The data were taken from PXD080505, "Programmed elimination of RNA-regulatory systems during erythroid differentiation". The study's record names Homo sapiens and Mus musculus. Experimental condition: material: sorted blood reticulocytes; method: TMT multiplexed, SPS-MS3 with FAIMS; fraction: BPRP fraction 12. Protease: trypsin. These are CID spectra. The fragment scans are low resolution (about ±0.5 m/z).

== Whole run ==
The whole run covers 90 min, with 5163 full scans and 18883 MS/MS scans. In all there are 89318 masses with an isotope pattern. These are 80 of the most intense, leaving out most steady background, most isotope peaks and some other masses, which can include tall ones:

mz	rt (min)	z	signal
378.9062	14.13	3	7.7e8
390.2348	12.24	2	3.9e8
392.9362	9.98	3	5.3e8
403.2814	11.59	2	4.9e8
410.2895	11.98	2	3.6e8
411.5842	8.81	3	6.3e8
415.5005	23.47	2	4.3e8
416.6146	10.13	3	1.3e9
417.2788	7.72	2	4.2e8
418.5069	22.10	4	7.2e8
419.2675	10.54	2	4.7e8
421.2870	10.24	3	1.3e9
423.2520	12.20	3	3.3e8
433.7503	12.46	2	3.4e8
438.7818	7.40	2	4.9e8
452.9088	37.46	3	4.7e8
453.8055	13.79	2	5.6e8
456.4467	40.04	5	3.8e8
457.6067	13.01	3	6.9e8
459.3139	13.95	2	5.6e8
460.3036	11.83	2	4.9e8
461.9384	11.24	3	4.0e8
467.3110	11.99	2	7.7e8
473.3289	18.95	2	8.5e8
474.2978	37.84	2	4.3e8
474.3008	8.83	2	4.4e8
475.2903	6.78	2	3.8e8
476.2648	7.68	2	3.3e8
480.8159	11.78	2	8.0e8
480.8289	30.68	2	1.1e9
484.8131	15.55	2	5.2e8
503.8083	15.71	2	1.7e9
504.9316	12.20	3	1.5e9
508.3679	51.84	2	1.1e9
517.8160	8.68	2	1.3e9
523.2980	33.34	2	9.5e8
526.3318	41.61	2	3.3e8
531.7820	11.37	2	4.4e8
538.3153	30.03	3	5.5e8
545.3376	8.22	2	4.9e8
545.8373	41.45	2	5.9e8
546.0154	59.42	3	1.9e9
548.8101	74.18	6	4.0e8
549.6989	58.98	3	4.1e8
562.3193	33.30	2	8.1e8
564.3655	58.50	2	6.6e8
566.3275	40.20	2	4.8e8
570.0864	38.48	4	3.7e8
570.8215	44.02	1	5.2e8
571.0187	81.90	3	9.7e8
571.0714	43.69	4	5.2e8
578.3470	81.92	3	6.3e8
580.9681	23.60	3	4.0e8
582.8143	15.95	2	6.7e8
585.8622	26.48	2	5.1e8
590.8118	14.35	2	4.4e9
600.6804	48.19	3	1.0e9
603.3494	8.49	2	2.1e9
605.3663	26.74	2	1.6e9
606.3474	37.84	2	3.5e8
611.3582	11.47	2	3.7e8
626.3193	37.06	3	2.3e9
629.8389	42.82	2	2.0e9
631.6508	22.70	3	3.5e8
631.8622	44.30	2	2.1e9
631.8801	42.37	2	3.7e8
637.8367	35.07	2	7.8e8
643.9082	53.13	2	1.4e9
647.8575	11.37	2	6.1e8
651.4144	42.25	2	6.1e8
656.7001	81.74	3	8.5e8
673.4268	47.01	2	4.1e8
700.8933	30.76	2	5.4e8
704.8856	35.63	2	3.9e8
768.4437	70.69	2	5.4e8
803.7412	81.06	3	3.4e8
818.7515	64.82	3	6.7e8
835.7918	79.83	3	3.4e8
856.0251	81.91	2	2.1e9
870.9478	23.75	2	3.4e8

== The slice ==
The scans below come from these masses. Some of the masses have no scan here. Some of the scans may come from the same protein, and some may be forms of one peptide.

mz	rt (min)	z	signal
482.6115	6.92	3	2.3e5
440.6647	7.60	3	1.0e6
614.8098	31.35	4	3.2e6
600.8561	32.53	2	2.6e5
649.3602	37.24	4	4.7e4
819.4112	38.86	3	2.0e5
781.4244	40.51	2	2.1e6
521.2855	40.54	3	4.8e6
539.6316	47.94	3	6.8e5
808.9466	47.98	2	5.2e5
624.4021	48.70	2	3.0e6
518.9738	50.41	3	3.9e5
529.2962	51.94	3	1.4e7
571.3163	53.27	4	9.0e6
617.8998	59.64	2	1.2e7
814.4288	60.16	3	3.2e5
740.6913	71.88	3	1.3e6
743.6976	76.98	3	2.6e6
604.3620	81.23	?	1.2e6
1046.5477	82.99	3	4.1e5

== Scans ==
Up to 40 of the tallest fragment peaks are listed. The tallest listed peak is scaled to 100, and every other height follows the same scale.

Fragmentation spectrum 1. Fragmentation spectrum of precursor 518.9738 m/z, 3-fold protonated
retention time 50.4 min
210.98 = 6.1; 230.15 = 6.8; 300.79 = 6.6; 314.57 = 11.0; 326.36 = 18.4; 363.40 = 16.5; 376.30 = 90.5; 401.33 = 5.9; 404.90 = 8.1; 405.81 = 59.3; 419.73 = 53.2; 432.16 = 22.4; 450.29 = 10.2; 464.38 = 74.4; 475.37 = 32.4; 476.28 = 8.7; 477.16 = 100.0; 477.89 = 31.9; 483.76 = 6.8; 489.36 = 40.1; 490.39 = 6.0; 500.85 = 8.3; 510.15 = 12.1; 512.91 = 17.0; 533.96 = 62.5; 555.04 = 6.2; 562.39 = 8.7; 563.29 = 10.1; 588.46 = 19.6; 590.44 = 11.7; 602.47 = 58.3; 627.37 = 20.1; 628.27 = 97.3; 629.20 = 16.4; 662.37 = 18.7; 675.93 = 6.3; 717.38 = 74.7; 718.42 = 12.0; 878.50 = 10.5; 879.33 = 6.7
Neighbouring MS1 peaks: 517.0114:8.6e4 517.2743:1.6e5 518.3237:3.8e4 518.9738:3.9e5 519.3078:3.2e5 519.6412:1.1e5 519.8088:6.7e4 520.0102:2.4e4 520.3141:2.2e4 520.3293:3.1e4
Fragment annotation: 314.57 = b3²⁺, 363.40 = b4²⁺, 376.30 = y1, 464.38 = y6²⁺, 477.16 = b6²⁺, 489.36 = y2, 490.39 = y2 13C, 533.96 = b7²⁺, 602.47 = y3, 628.27 = b3, 629.20 = b3 13C
Potential peptides:
* [TMT6plex]-M[Oxidation]NHPDLLIK[TMT6plex] | 90%
Source protein: Terminal uridylyltransferase 4 (TUT4, Q5TAX3, Homo sapiens)

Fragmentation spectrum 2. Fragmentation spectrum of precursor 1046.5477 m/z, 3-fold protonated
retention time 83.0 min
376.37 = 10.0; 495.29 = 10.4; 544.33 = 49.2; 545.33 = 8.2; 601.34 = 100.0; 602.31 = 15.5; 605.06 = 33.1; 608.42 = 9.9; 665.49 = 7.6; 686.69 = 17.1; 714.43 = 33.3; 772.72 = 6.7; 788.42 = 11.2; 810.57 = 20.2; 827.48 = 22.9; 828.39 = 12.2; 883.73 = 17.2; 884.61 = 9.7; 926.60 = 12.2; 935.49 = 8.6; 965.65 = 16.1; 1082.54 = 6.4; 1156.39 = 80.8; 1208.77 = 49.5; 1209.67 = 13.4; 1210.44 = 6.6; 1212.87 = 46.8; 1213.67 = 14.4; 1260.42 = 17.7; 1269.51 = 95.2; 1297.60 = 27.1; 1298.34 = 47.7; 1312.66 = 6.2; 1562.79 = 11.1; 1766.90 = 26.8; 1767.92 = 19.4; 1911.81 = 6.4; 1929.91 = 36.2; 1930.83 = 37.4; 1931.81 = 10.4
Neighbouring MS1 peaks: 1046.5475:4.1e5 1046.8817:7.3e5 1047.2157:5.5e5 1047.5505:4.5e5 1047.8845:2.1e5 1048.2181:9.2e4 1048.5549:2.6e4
Fragment annotation: 376.37 = y1, 544.33 = y3, 545.33 = y3 13C, 601.34 = y4, 602.31 = y4 13C, 605.06 = y10²⁺, 686.69 = y11²⁺, 714.43 = y5, 772.72 = b12-H2O²⁺, 788.42 = b6 or y13²⁺, 810.57 = b13²⁺ or y6-NH3, 827.48 = y6, 828.39 = y6 13C, 883.73 = b14²⁺, 926.60 = y7, 935.49 = b7, 965.65 = b15²⁺, 1082.54 = b8, 1156.39 = b19²⁺, 1208.77 = y10, 1209.67 = y10 13C, 1212.87 = b20²⁺, 1260.42 = y21²⁺ or b21-H2O²⁺, 1269.51 = b21²⁺, 1297.60 = b22²⁺, 1312.66 = b10, 1562.79 = b12, 1766.90 = b14, 1767.92 = b14 13C, 1911.81 = b15-H2O, 1929.91 = b15, 1930.83 = b15 13C
Potential peptides:
* [TMT6plex]-VSDSGLFFDDSYGFYPGQVLIGPAK[TMT6plex] | 99%
Source protein: (E3-independent) E2 ubiquitin-conjugating enzyme UBE2O (Ube2o, Q6ZPJ3)

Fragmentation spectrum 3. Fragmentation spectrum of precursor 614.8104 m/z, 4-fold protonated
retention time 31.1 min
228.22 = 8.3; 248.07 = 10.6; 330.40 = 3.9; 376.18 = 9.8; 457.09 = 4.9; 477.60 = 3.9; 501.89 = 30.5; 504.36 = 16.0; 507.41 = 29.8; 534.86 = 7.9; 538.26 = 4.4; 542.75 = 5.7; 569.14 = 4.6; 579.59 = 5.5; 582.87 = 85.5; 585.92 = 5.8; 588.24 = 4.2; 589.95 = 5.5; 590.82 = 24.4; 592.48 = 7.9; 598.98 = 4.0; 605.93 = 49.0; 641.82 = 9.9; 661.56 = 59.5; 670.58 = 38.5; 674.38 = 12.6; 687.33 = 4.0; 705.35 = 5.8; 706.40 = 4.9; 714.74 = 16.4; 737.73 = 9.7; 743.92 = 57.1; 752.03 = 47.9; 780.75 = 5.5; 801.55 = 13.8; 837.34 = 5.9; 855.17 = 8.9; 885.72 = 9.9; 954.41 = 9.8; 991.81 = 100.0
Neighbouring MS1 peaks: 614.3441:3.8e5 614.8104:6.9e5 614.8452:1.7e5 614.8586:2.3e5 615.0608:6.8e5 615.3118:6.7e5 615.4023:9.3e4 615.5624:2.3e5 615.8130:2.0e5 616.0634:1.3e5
Fragment annotation: 457.09 = b2, 477.60 = y9²⁺, 507.41 = b7²⁺, 582.87 = y5, 752.03 = b12²⁺, 801.55 = b13²⁺, 837.34 = y8-H2O, 855.17 = y8, 954.41 = y9
Potential peptides:
* [TMT6plex]-VQSC[Carbamidomethyl]PDPAVYGVVQSGDHVGR | 90%
Source protein: (E3-independent) E2 ubiquitin-conjugating enzyme UBE2O (Ube2o, Q6ZPJ3)

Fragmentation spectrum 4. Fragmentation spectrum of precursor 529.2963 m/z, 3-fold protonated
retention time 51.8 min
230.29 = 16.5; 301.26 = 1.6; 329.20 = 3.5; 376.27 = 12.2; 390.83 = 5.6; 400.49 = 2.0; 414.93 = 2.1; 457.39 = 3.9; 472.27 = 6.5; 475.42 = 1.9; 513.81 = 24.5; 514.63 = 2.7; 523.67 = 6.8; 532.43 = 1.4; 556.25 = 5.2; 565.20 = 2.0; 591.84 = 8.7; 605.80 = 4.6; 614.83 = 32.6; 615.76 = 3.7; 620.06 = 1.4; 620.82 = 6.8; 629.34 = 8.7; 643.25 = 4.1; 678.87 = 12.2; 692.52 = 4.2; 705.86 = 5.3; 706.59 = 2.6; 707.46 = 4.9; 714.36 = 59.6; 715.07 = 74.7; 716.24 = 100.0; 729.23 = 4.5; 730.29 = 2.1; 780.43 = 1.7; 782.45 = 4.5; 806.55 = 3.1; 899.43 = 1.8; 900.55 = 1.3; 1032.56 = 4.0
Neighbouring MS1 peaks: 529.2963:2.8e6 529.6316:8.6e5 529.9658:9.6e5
Fragment annotation: 329.20 = b1, 376.27 = y1, 390.83 = y5²⁺, 472.27 = y6²⁺, 475.42 = y2, 532.43 = y3, 605.80 = b8²⁺, 629.34 = y8²⁺, 643.25 = b3, 780.43 = y5, 806.55 = b4
Potential peptides:
* [TMT6plex]-VQWYPEGVK[TMT6plex] + a sodium ion in place of a proton (+21.982 Da) (site open) | 40%
* none of these | 60%
Source protein: (E3-independent) E2 ubiquitin-conjugating enzyme UBE2O (Ube2o, Q6ZPJ3), if the peptide is right

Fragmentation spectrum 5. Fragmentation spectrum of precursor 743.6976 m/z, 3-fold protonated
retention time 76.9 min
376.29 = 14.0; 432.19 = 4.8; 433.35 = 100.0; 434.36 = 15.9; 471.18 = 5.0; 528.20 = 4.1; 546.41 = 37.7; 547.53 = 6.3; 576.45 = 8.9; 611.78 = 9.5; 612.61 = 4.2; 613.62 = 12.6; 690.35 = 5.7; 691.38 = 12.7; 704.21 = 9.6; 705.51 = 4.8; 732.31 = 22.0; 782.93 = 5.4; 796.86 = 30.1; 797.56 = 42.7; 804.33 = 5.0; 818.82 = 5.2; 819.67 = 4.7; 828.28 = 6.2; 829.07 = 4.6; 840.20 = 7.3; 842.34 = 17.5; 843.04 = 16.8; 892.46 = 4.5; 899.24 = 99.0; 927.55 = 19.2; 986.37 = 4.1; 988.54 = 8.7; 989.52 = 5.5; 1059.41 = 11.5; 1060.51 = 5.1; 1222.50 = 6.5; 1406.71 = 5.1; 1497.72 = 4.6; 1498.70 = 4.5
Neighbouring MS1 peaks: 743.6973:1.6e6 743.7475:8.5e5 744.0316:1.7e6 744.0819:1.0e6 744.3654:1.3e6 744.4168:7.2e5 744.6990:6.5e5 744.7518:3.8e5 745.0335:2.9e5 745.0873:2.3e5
Fragment annotation: 376.29 = y1, 433.35 = y2, 434.36 = y2 13C, 546.41 = y3, 547.53 = y3 13C, 611.78 = b8²⁺, 732.31 = y4, 842.34 = b11²⁺, 892.46 = y5, 899.24 = b12²⁺, 988.54 = b6, 1059.41 = b7, 1060.51 = b7 13C, 1222.50 = b8, 1497.72 = b10, 1498.70 = b10 13C
Potential peptides:
* [TMT6plex]-M[Oxidation]YGDYIAYDC[Carbamidomethyl]WLGK[TMT6plex] | 99%
Source protein: (E3-independent) E2 ubiquitin-conjugating enzyme UBE2O (Ube2o, Q6ZPJ3)

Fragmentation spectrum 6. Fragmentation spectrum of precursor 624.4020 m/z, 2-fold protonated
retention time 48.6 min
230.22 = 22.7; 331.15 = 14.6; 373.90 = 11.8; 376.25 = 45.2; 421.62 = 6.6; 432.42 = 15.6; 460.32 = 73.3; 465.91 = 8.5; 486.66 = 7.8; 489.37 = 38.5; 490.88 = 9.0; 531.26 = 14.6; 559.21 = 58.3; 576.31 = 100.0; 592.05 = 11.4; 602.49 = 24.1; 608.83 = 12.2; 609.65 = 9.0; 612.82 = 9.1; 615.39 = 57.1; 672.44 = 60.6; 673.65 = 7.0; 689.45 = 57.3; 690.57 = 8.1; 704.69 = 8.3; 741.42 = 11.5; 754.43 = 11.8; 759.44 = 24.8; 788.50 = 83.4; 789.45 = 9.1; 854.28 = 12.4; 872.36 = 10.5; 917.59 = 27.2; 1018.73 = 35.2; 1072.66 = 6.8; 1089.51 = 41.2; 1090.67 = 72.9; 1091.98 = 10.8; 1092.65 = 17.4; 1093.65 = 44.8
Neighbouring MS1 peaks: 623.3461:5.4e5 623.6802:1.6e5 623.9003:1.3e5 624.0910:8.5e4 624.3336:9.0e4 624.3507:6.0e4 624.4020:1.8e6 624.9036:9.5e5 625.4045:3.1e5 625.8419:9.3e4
Fragment annotation: 331.15 = b1, 376.25 = y1, 460.32 = b2, 489.37 = y2, 531.26 = a3, 559.21 = b3, 576.31 = y3, 615.39 = precursor-H2O²⁺, 672.44 = b4, 689.45 = y4, 690.57 = y4 13C, 741.42 = b5-H2O, 759.44 = b5, 788.50 = y5, 789.45 = y5 13C, 872.36 = b6, 917.59 = y6
Potential peptides:
* [TMT6plex]-TEVLSLK[TMT6plex] | 99%
Source protein: E3 ubiquitin-protein ligase DTX3L (Dtx3l, Q3UIR3)

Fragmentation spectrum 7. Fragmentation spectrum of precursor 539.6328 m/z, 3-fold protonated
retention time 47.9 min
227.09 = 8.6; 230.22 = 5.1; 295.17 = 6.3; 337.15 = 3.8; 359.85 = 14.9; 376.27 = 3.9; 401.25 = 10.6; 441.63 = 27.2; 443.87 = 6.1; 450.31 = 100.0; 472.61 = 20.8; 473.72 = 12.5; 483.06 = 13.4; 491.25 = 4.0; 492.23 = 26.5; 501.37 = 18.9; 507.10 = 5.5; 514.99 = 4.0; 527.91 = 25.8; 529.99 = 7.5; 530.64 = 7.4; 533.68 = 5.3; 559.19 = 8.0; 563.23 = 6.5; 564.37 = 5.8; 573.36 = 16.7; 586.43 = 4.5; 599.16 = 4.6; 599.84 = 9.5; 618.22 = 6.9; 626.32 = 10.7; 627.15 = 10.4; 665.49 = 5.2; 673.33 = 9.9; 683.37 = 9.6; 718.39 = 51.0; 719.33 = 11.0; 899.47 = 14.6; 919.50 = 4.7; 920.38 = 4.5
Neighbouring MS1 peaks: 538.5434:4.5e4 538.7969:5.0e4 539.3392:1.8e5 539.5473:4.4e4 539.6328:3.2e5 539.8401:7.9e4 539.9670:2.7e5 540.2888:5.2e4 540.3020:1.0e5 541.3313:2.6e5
Fragment annotation: 337.15 = y6²⁺, 359.85 = b4²⁺, 401.25 = y3, 450.31 = y8²⁺, 472.61 = b6²⁺, 492.23 = b2, 514.99 = y9²⁺, 529.99 = b7²⁺, 533.68 = precursor-H2O³⁺, 559.19 = y5, 563.23 = y10²⁺, 573.36 = b8²⁺, 599.84 = b9-H2O²⁺, 665.49 = b10²⁺, 673.33 = y6, 718.39 = b4, 719.33 = b4 13C, 899.47 = y8
Potential peptides:
* [TMT6plex]-YVPEPENSALLR | 99%
Source protein: 26S proteasome non-ATPase regulatory subunit 2 (Psmd2, Q8VDM4)

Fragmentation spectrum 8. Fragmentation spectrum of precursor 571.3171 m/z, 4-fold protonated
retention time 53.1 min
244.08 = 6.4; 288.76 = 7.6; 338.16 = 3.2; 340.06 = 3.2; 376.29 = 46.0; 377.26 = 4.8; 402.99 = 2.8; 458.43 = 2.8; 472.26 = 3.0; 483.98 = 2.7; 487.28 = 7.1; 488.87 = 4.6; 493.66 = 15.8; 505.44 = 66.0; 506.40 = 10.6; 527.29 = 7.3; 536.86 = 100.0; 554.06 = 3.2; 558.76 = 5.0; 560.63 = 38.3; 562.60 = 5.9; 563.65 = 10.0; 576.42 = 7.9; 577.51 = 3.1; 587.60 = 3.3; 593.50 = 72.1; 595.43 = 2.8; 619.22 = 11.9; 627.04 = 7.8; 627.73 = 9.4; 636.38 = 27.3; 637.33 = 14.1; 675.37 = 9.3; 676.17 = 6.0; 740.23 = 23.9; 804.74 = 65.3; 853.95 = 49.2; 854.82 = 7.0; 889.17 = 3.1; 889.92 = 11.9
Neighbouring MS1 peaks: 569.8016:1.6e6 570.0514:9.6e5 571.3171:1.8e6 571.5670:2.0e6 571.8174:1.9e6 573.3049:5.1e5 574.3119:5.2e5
Fragment annotation: 288.76 = y3²⁺, 376.29 = y1, 377.26 = y1 13C, 402.99 = y5²⁺, 472.26 = b2, 487.28 = y2-H2O, 493.66 = b10³⁺, 505.44 = y2, 506.40 = y2 13C, 536.86 = b11³⁺, 576.42 = y3, 577.51 = y3 13C, 593.50 = b13³⁺, 619.22 = b8²⁺ or b3, 675.37 = y4 or b9²⁺, 740.23 = b10²⁺, 804.74 = b11²⁺ or y5, 853.95 = b12²⁺, 889.92 = b13²⁺
Potential peptides:
* [TMT6plex]-ELFITHEHLEEVAEK[TMT6plex] | 99%
Source protein: HAUS augmin-like complex subunit 3 (Haus3, Q8QZX2)

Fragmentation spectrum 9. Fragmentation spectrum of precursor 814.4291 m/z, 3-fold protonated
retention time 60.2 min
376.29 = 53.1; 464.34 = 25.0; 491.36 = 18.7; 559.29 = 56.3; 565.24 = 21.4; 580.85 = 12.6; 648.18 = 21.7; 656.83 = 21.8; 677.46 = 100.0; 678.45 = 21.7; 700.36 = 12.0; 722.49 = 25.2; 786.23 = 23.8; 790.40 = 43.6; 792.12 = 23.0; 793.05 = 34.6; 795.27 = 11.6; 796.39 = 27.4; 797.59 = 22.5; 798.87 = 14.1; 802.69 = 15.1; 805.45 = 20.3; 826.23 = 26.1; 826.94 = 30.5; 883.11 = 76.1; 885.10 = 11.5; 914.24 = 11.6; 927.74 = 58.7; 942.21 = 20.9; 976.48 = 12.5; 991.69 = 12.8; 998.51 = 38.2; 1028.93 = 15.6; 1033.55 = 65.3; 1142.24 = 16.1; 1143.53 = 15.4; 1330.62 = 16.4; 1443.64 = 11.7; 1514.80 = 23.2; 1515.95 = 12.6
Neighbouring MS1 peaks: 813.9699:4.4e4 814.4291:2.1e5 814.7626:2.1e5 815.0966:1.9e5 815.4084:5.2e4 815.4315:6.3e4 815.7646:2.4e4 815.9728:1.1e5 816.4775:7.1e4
Fragment annotation: 376.29 = y1, 464.34 = y5²⁺, 491.36 = y2, 559.29 = b3, 565.24 = b8²⁺, 656.83 = y9²⁺ or b10-H2O²⁺, 677.46 = y3, 678.45 = y3 13C, 722.49 = b11²⁺, 790.40 = y4, 883.11 = b14²⁺, 927.74 = y5, 942.21 = y14²⁺, 976.48 = b15²⁺, 991.69 = y15²⁺, 998.51 = y6, 1033.55 = b16²⁺, 1330.62 = b10, 1443.64 = b11, 1514.80 = b12, 1515.95 = b12 13C
Potential peptides:
* [TMT6plex]-ETVPEENTSNIAHLWDK[TMT6plex] | 99%
Source protein: Intermembrane lipid transfer protein VPS13A (Vps13a, Q5H8C4)

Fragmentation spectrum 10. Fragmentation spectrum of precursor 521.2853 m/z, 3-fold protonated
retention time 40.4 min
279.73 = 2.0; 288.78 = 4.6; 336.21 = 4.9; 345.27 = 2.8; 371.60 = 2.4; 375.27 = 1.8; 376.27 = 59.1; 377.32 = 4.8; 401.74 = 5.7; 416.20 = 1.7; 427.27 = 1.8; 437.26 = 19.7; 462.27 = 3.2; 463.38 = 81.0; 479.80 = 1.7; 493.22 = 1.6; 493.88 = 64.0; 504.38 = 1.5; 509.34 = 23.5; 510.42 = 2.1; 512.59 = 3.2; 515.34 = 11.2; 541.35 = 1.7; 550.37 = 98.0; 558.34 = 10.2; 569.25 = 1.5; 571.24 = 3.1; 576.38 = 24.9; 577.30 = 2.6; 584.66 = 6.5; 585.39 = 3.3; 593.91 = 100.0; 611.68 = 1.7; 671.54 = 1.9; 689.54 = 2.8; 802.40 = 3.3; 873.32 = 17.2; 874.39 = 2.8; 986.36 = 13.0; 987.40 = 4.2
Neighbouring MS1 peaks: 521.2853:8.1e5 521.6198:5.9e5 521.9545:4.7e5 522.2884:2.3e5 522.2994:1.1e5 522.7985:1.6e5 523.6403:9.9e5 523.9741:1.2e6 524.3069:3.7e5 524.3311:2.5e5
Fragment annotation: 288.78 = y3²⁺, 345.27 = y4²⁺, 376.27 = y1, 377.32 = y1 13C, 401.74 = b7²⁺, 437.26 = b8²⁺, 463.38 = y2, 493.88 = b9²⁺, 515.34 = precursor-H2O³⁺, 550.37 = b10²⁺, 558.34 = y3-H2O, 576.38 = y3, 577.30 = y3 13C, 593.91 = b11²⁺, 689.54 = y4, 802.40 = b7, 873.32 = b8, 874.39 = b8 13C, 986.36 = b9, 987.40 = b9 13C
Potential peptides:
* HTAEEYAALLSK[TMT6plex] | 99%
Source protein: NmrA-like family domain-containing protein 1 (Nmral1, Q8K2T1)

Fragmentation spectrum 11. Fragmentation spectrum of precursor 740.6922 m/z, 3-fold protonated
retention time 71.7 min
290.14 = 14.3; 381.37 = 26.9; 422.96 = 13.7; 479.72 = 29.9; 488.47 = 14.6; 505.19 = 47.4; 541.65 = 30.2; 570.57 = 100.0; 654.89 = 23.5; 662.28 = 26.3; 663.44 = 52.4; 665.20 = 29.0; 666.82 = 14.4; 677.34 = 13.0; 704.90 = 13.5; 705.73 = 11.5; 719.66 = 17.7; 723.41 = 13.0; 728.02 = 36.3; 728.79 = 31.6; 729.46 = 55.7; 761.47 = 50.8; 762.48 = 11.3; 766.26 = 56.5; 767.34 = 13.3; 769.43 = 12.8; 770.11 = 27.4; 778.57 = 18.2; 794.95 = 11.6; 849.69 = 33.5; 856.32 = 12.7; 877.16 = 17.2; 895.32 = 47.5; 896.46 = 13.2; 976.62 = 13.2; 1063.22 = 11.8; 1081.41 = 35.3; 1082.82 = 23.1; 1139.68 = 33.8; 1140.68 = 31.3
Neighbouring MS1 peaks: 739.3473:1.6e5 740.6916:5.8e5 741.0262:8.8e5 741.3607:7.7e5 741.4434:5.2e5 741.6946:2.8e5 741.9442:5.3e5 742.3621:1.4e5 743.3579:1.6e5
Fragment annotation: 290.14 = y2, 381.37 = b5²⁺, 505.19 = y4, 541.65 = y8²⁺, 570.57 = b8²⁺, 662.28 = b4, 663.44 = b9²⁺, 665.20 = y5, 728.02 = b10²⁺, 761.47 = b5, 762.48 = b5 13C, 766.26 = y6, 767.34 = y6 13C, 769.43 = b11-H2O²⁺, 778.57 = b11²⁺, 895.32 = y7, 896.46 = y7 13C, 976.62 = b7, 1081.41 = y8, 1139.68 = b8
Potential peptides:
* [TMT6plex]-ATFIVTNYWETC[Carbamidomethyl]SQDR | 99%
Source protein: NmrA-like family domain-containing protein 1 (Nmral1, Q8K2T1)

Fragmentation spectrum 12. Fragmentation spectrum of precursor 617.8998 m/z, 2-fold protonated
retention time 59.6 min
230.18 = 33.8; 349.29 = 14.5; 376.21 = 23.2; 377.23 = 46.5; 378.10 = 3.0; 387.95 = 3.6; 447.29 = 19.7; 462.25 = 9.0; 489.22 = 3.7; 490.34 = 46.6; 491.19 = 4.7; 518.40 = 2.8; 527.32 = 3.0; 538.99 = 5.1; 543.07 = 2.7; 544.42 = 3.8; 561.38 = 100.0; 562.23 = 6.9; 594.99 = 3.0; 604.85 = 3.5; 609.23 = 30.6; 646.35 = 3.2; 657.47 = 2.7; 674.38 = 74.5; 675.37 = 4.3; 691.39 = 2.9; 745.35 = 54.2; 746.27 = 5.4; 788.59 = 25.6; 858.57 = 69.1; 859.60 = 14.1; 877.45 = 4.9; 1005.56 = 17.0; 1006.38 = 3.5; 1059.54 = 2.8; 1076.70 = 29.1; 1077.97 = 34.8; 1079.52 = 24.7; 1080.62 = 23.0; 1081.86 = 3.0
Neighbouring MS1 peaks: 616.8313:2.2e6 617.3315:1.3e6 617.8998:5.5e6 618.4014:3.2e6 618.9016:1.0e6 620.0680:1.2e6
Fragment annotation: 349.29 = a1, 376.21 = y1, 377.23 = b1, 378.10 = b1 13C, 447.29 = y2, 462.25 = a2, 490.34 = b2, 491.19 = b2 13C, 561.38 = y3 or b3, 609.23 = precursor-H2O²⁺, 646.35 = a4, 674.38 = y4, 675.37 = y4 13C, 745.35 = y5, 746.27 = y5 13C, 788.59 = b5, 858.57 = y6
Potential peptides:
* [TMT6plex]-FLALNAK[TMT6plex] | 99%
Source protein: HAUS augmin-like complex subunit 3 (Haus3, Q8QZX2)

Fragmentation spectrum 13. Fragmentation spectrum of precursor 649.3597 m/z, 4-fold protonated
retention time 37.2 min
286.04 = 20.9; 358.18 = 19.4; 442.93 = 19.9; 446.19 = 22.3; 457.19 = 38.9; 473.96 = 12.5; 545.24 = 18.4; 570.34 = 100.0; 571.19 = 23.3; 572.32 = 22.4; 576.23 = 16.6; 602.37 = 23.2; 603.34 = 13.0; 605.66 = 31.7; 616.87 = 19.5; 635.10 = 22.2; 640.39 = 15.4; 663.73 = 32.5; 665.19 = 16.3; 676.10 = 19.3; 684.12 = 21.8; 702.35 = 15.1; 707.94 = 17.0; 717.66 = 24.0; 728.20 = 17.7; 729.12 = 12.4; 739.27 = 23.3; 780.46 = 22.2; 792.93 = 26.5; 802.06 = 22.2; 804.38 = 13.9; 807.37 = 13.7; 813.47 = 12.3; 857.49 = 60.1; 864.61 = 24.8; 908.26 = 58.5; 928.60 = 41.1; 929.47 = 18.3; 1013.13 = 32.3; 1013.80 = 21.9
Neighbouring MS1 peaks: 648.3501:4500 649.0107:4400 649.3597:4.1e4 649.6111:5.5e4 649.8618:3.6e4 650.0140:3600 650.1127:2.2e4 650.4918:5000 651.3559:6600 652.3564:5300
Fragment annotation: 358.18 = b1, 442.93 = y10³⁺, 446.19 = y4, 457.19 = b2, 545.24 = y5, 570.34 = b3, 571.19 = b3 13C, 602.37 = y6, 605.66 = y14³⁺, 635.10 = b9²⁺, 663.73 = y10²⁺, 739.27 = y7, 780.46 = b5, 792.93 = y12²⁺, 804.38 = b10-H2O²⁺, 813.47 = b10²⁺, 857.49 = y13²⁺, 908.26 = y14²⁺, 928.60 = b12²⁺, 1013.13 = y16²⁺
Potential peptides:
* [TMT6plex]-QVIPLTEEEK[TMT6plex]TEHGVAAER | 99%
Source protein: Acyl-coenzyme A thioesterase 11 (Acot11, Q8VHQ9)

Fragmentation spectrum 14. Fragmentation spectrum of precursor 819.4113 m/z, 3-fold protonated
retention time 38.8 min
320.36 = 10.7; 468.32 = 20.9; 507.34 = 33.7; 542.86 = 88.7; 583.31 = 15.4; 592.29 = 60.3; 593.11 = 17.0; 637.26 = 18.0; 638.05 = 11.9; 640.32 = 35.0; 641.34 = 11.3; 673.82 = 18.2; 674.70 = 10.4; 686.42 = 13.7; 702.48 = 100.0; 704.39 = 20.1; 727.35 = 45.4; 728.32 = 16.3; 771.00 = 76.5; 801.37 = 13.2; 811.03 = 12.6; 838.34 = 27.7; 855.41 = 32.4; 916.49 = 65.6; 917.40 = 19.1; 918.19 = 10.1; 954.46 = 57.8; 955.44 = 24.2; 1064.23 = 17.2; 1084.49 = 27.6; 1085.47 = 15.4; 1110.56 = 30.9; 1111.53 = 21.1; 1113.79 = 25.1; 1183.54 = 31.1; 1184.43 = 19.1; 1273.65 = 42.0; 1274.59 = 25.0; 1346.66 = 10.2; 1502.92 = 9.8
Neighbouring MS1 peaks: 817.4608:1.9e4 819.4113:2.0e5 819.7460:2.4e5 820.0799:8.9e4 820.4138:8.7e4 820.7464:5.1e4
Same neutral mass as scan 3, at another charge, but 8 min later. Recurring here: that scan's b7²⁺, y5, y8 and y9.
Fragment annotation: 468.32 = y4, 507.34 = b7²⁺, 542.86 = b8²⁺, 583.31 = y5, 592.29 = b9²⁺, 637.26 = y12²⁺, 640.32 = y6, 641.34 = y6 13C, 673.82 = b10²⁺, 686.42 = b4-H2O, 702.48 = b11²⁺, 704.39 = b4, 727.35 = y7, 728.32 = y7 13C, 771.00 = y15²⁺, 801.37 = b5, 838.34 = y8-NH3, 855.41 = y8, 916.49 = b6, 917.40 = b6 13C, 954.46 = y9, 955.44 = y9 13C, 1084.49 = b8, 1085.47 = b8 13C, 1110.56 = y11, 1111.53 = y11 13C, 1183.54 = b9, 1184.43 = b9 13C, 1273.65 = y12, 1274.59 = y12 13C, 1346.66 = b10
Potential peptides:
* [TMT6plex]-VQSC[Carbamidomethyl]PDPAVYGVVQSGDHVGR | 99%
Source protein: (E3-independent) E2 ubiquitin-conjugating enzyme UBE2O (Ube2o, Q6ZPJ3)

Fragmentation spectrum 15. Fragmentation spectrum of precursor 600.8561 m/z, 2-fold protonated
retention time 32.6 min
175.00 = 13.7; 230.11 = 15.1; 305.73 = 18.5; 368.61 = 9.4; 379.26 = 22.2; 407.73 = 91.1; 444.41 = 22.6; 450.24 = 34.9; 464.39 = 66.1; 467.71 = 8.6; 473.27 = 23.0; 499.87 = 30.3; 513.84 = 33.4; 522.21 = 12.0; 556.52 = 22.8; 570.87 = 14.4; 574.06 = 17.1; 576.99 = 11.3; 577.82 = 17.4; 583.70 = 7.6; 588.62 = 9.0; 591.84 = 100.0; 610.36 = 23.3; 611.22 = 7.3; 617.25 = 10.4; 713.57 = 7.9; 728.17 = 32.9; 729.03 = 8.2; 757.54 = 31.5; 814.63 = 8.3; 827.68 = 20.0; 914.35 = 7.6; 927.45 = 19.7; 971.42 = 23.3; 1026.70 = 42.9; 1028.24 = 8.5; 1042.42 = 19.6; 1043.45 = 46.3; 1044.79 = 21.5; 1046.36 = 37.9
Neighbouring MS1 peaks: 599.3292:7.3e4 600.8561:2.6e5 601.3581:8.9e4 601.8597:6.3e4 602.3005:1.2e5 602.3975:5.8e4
Fragment annotation: 175.00 = y1, 305.73 = b4²⁺, 379.26 = b5²⁺, 407.73 = b6²⁺, 444.41 = y4, 464.39 = b7²⁺, 473.27 = b3, 513.84 = b8²⁺, 591.84 = precursor-H2O²⁺, 610.36 = b4, 611.22 = b4 13C, 728.17 = y6, 729.03 = y6 13C, 757.54 = b5, 814.63 = b6, 827.68 = y7, 914.35 = y8, 927.45 = b7, 1026.70 = b8
Potential peptides:
* [TMT6plex]-GSVHFGLVR | 99%
Source protein: (E3-independent) E2 ubiquitin-conjugating enzyme UBE2O (Ube2o, Q6ZPJ3)

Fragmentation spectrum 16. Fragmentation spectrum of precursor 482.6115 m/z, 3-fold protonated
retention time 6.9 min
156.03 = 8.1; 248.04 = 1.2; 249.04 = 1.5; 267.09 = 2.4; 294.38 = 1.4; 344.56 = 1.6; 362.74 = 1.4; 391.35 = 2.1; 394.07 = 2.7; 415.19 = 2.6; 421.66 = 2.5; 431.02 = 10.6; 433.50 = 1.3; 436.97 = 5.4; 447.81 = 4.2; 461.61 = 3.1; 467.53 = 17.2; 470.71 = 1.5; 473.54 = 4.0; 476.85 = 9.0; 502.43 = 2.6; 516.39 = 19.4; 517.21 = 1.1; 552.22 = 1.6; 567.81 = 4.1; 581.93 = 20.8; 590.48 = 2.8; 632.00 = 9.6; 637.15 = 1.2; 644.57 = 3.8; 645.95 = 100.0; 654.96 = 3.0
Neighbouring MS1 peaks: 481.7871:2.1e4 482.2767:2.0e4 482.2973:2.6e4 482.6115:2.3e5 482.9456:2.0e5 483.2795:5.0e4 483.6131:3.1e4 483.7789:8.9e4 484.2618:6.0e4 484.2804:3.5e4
Fragment annotation: 156.03 = y1, 267.09 = y2-NH3, 391.35 = b3²⁺, 415.19 = y3, 431.02 = b7³⁺, 447.81 = b4²⁺, 476.85 = precursor-H2O³⁺, 516.39 = b5²⁺, 552.22 = y4, 581.93 = b6²⁺, 645.95 = b7²⁺
Potential peptides:
* [TMT6plex]-K[TMT6plex]HGIHMQH | 99%
Source protein: Low molecular weight phosphotyrosine protein phosphatase (Acp1, Q9D358)

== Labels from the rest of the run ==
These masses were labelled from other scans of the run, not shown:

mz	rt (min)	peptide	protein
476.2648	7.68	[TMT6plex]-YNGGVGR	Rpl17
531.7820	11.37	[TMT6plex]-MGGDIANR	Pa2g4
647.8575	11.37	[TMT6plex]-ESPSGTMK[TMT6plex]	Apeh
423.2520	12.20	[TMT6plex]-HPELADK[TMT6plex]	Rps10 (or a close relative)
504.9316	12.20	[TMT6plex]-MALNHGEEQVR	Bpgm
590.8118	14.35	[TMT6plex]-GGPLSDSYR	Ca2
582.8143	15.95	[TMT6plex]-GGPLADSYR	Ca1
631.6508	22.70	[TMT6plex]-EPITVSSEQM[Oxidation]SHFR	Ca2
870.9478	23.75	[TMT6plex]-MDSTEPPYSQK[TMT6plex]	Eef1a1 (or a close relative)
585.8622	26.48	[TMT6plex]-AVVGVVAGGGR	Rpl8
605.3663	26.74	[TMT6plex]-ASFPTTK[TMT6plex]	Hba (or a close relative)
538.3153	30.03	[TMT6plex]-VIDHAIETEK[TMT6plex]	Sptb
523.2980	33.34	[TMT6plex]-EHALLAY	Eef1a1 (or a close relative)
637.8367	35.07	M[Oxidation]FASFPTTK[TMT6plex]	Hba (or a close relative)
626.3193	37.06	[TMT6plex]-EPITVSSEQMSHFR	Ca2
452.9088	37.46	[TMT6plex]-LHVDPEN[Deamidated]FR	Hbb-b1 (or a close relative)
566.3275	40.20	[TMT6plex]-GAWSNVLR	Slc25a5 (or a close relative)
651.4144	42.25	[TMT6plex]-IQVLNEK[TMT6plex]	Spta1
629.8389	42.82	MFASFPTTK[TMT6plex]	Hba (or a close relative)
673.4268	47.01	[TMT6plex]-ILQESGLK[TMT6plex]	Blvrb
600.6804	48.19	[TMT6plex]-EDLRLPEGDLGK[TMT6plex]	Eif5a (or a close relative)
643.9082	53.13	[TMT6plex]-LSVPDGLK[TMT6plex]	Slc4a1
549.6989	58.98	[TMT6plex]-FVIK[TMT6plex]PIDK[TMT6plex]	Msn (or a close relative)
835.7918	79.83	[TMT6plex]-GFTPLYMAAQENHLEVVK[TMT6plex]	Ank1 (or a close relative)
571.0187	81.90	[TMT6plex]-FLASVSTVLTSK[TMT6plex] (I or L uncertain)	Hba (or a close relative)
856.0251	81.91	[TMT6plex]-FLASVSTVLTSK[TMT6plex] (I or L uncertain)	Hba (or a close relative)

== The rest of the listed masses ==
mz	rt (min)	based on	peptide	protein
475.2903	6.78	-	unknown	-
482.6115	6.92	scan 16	[TMT6plex]-K[TMT6plex]HGIHMQH	Acp1
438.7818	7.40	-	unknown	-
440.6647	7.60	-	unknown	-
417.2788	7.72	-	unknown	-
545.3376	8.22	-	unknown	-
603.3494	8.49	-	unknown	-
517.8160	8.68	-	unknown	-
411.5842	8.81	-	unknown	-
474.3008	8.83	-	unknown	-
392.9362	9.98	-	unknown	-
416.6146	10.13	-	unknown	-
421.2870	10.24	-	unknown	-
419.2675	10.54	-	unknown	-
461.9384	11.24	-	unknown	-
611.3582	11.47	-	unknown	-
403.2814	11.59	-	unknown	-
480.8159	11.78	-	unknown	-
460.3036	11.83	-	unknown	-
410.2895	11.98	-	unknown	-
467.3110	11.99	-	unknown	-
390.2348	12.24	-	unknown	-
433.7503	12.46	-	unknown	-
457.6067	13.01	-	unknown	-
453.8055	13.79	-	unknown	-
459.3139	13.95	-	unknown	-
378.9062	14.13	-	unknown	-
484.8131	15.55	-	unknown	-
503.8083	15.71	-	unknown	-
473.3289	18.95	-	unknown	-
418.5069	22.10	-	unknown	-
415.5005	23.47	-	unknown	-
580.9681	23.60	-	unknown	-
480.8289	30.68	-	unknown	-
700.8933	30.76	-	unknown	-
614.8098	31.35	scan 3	[TMT6plex]-VQSC[Carbamidomethyl]PDPAVYGVVQSGDHVGR	Ube2o
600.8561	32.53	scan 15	[TMT6plex]-GSVHFGLVR	Ube2o
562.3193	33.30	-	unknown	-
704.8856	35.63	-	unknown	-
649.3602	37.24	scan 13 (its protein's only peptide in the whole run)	[TMT6plex]-QVIPLTEEEK[TMT6plex]TEHGVAAER	Acot11 (rests on one peptide)
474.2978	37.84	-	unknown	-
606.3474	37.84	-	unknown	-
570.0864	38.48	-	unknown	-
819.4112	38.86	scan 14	[TMT6plex]-VQSC[Carbamidomethyl]PDPAVYGVVQSGDHVGR	Ube2o
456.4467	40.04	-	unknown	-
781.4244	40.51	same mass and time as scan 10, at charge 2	HTAEEYAALLSK[TMT6plex]	Nmral1
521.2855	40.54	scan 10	HTAEEYAALLSK[TMT6plex]	Nmral1
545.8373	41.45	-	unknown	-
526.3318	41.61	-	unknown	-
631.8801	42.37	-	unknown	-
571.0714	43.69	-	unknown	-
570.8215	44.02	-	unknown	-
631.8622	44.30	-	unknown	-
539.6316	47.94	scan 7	[TMT6plex]-YVPEPENSALLR	Psmd2
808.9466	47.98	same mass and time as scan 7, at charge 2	[TMT6plex]-YVPEPENSALLR	Psmd2
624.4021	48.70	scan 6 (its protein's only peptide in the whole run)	[TMT6plex]-TEVLSLK[TMT6plex]	Dtx3l (rests on one peptide)
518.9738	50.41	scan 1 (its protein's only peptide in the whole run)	[TMT6plex]-M[Oxidation]NHPDLLIK[TMT6plex]	TUT4 (rests on one peptide)
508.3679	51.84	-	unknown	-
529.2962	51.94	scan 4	[TMT6plex]-VQWYPEGVK[TMT6plex] with a sodium ion in place of a proton (+21.982 Da) (unlocalised) (only a guess)	Ube2o, if the peptide is right
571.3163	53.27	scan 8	[TMT6plex]-ELFITHEHLEEVAEK[TMT6plex]	Haus3
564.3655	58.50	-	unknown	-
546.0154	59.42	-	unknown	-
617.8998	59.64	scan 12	[TMT6plex]-FLALNAK[TMT6plex]	Haus3
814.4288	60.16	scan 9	[TMT6plex]-ETVPEENTSNIAHLWDK[TMT6plex]	Vps13a
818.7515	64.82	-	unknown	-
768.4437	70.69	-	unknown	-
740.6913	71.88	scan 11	[TMT6plex]-ATFIVTNYWETC[Carbamidomethyl]SQDR	Nmral1
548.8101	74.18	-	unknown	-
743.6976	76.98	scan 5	[TMT6plex]-M[Oxidation]YGDYIAYDC[Carbamidomethyl]WLGK[TMT6plex]	Ube2o
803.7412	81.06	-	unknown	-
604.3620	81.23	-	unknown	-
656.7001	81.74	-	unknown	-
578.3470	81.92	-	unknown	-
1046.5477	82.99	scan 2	[TMT6plex]-VSDSGLFFDDSYGFYPGQVLIGPAK[TMT6plex]	Ube2o

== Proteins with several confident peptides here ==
- Scans 2, 3, 5, 14 and 15: 4 peptides of (E3-independent) E2 ubiquitin-conjugating enzyme UBE2O (Ube2o, Q6ZPJ3). These scans cover residues 67-75, 194-207, 242-266 and 590-610 of its 1288 residues. Scan 4 may belong here too.
- Scans 8 and 12: 2 peptides of HAUS augmin-like complex subunit 3 (Haus3, Q8QZX2). These scans cover residues 134-140 and 463-477 of its 570 residues.
- Scans 10 and 11: 2 peptides of NmrA-like family domain-containing protein 1 (Nmral1, Q8K2T1). These scans cover residues 74-89 and 229-240 of its 309 residues.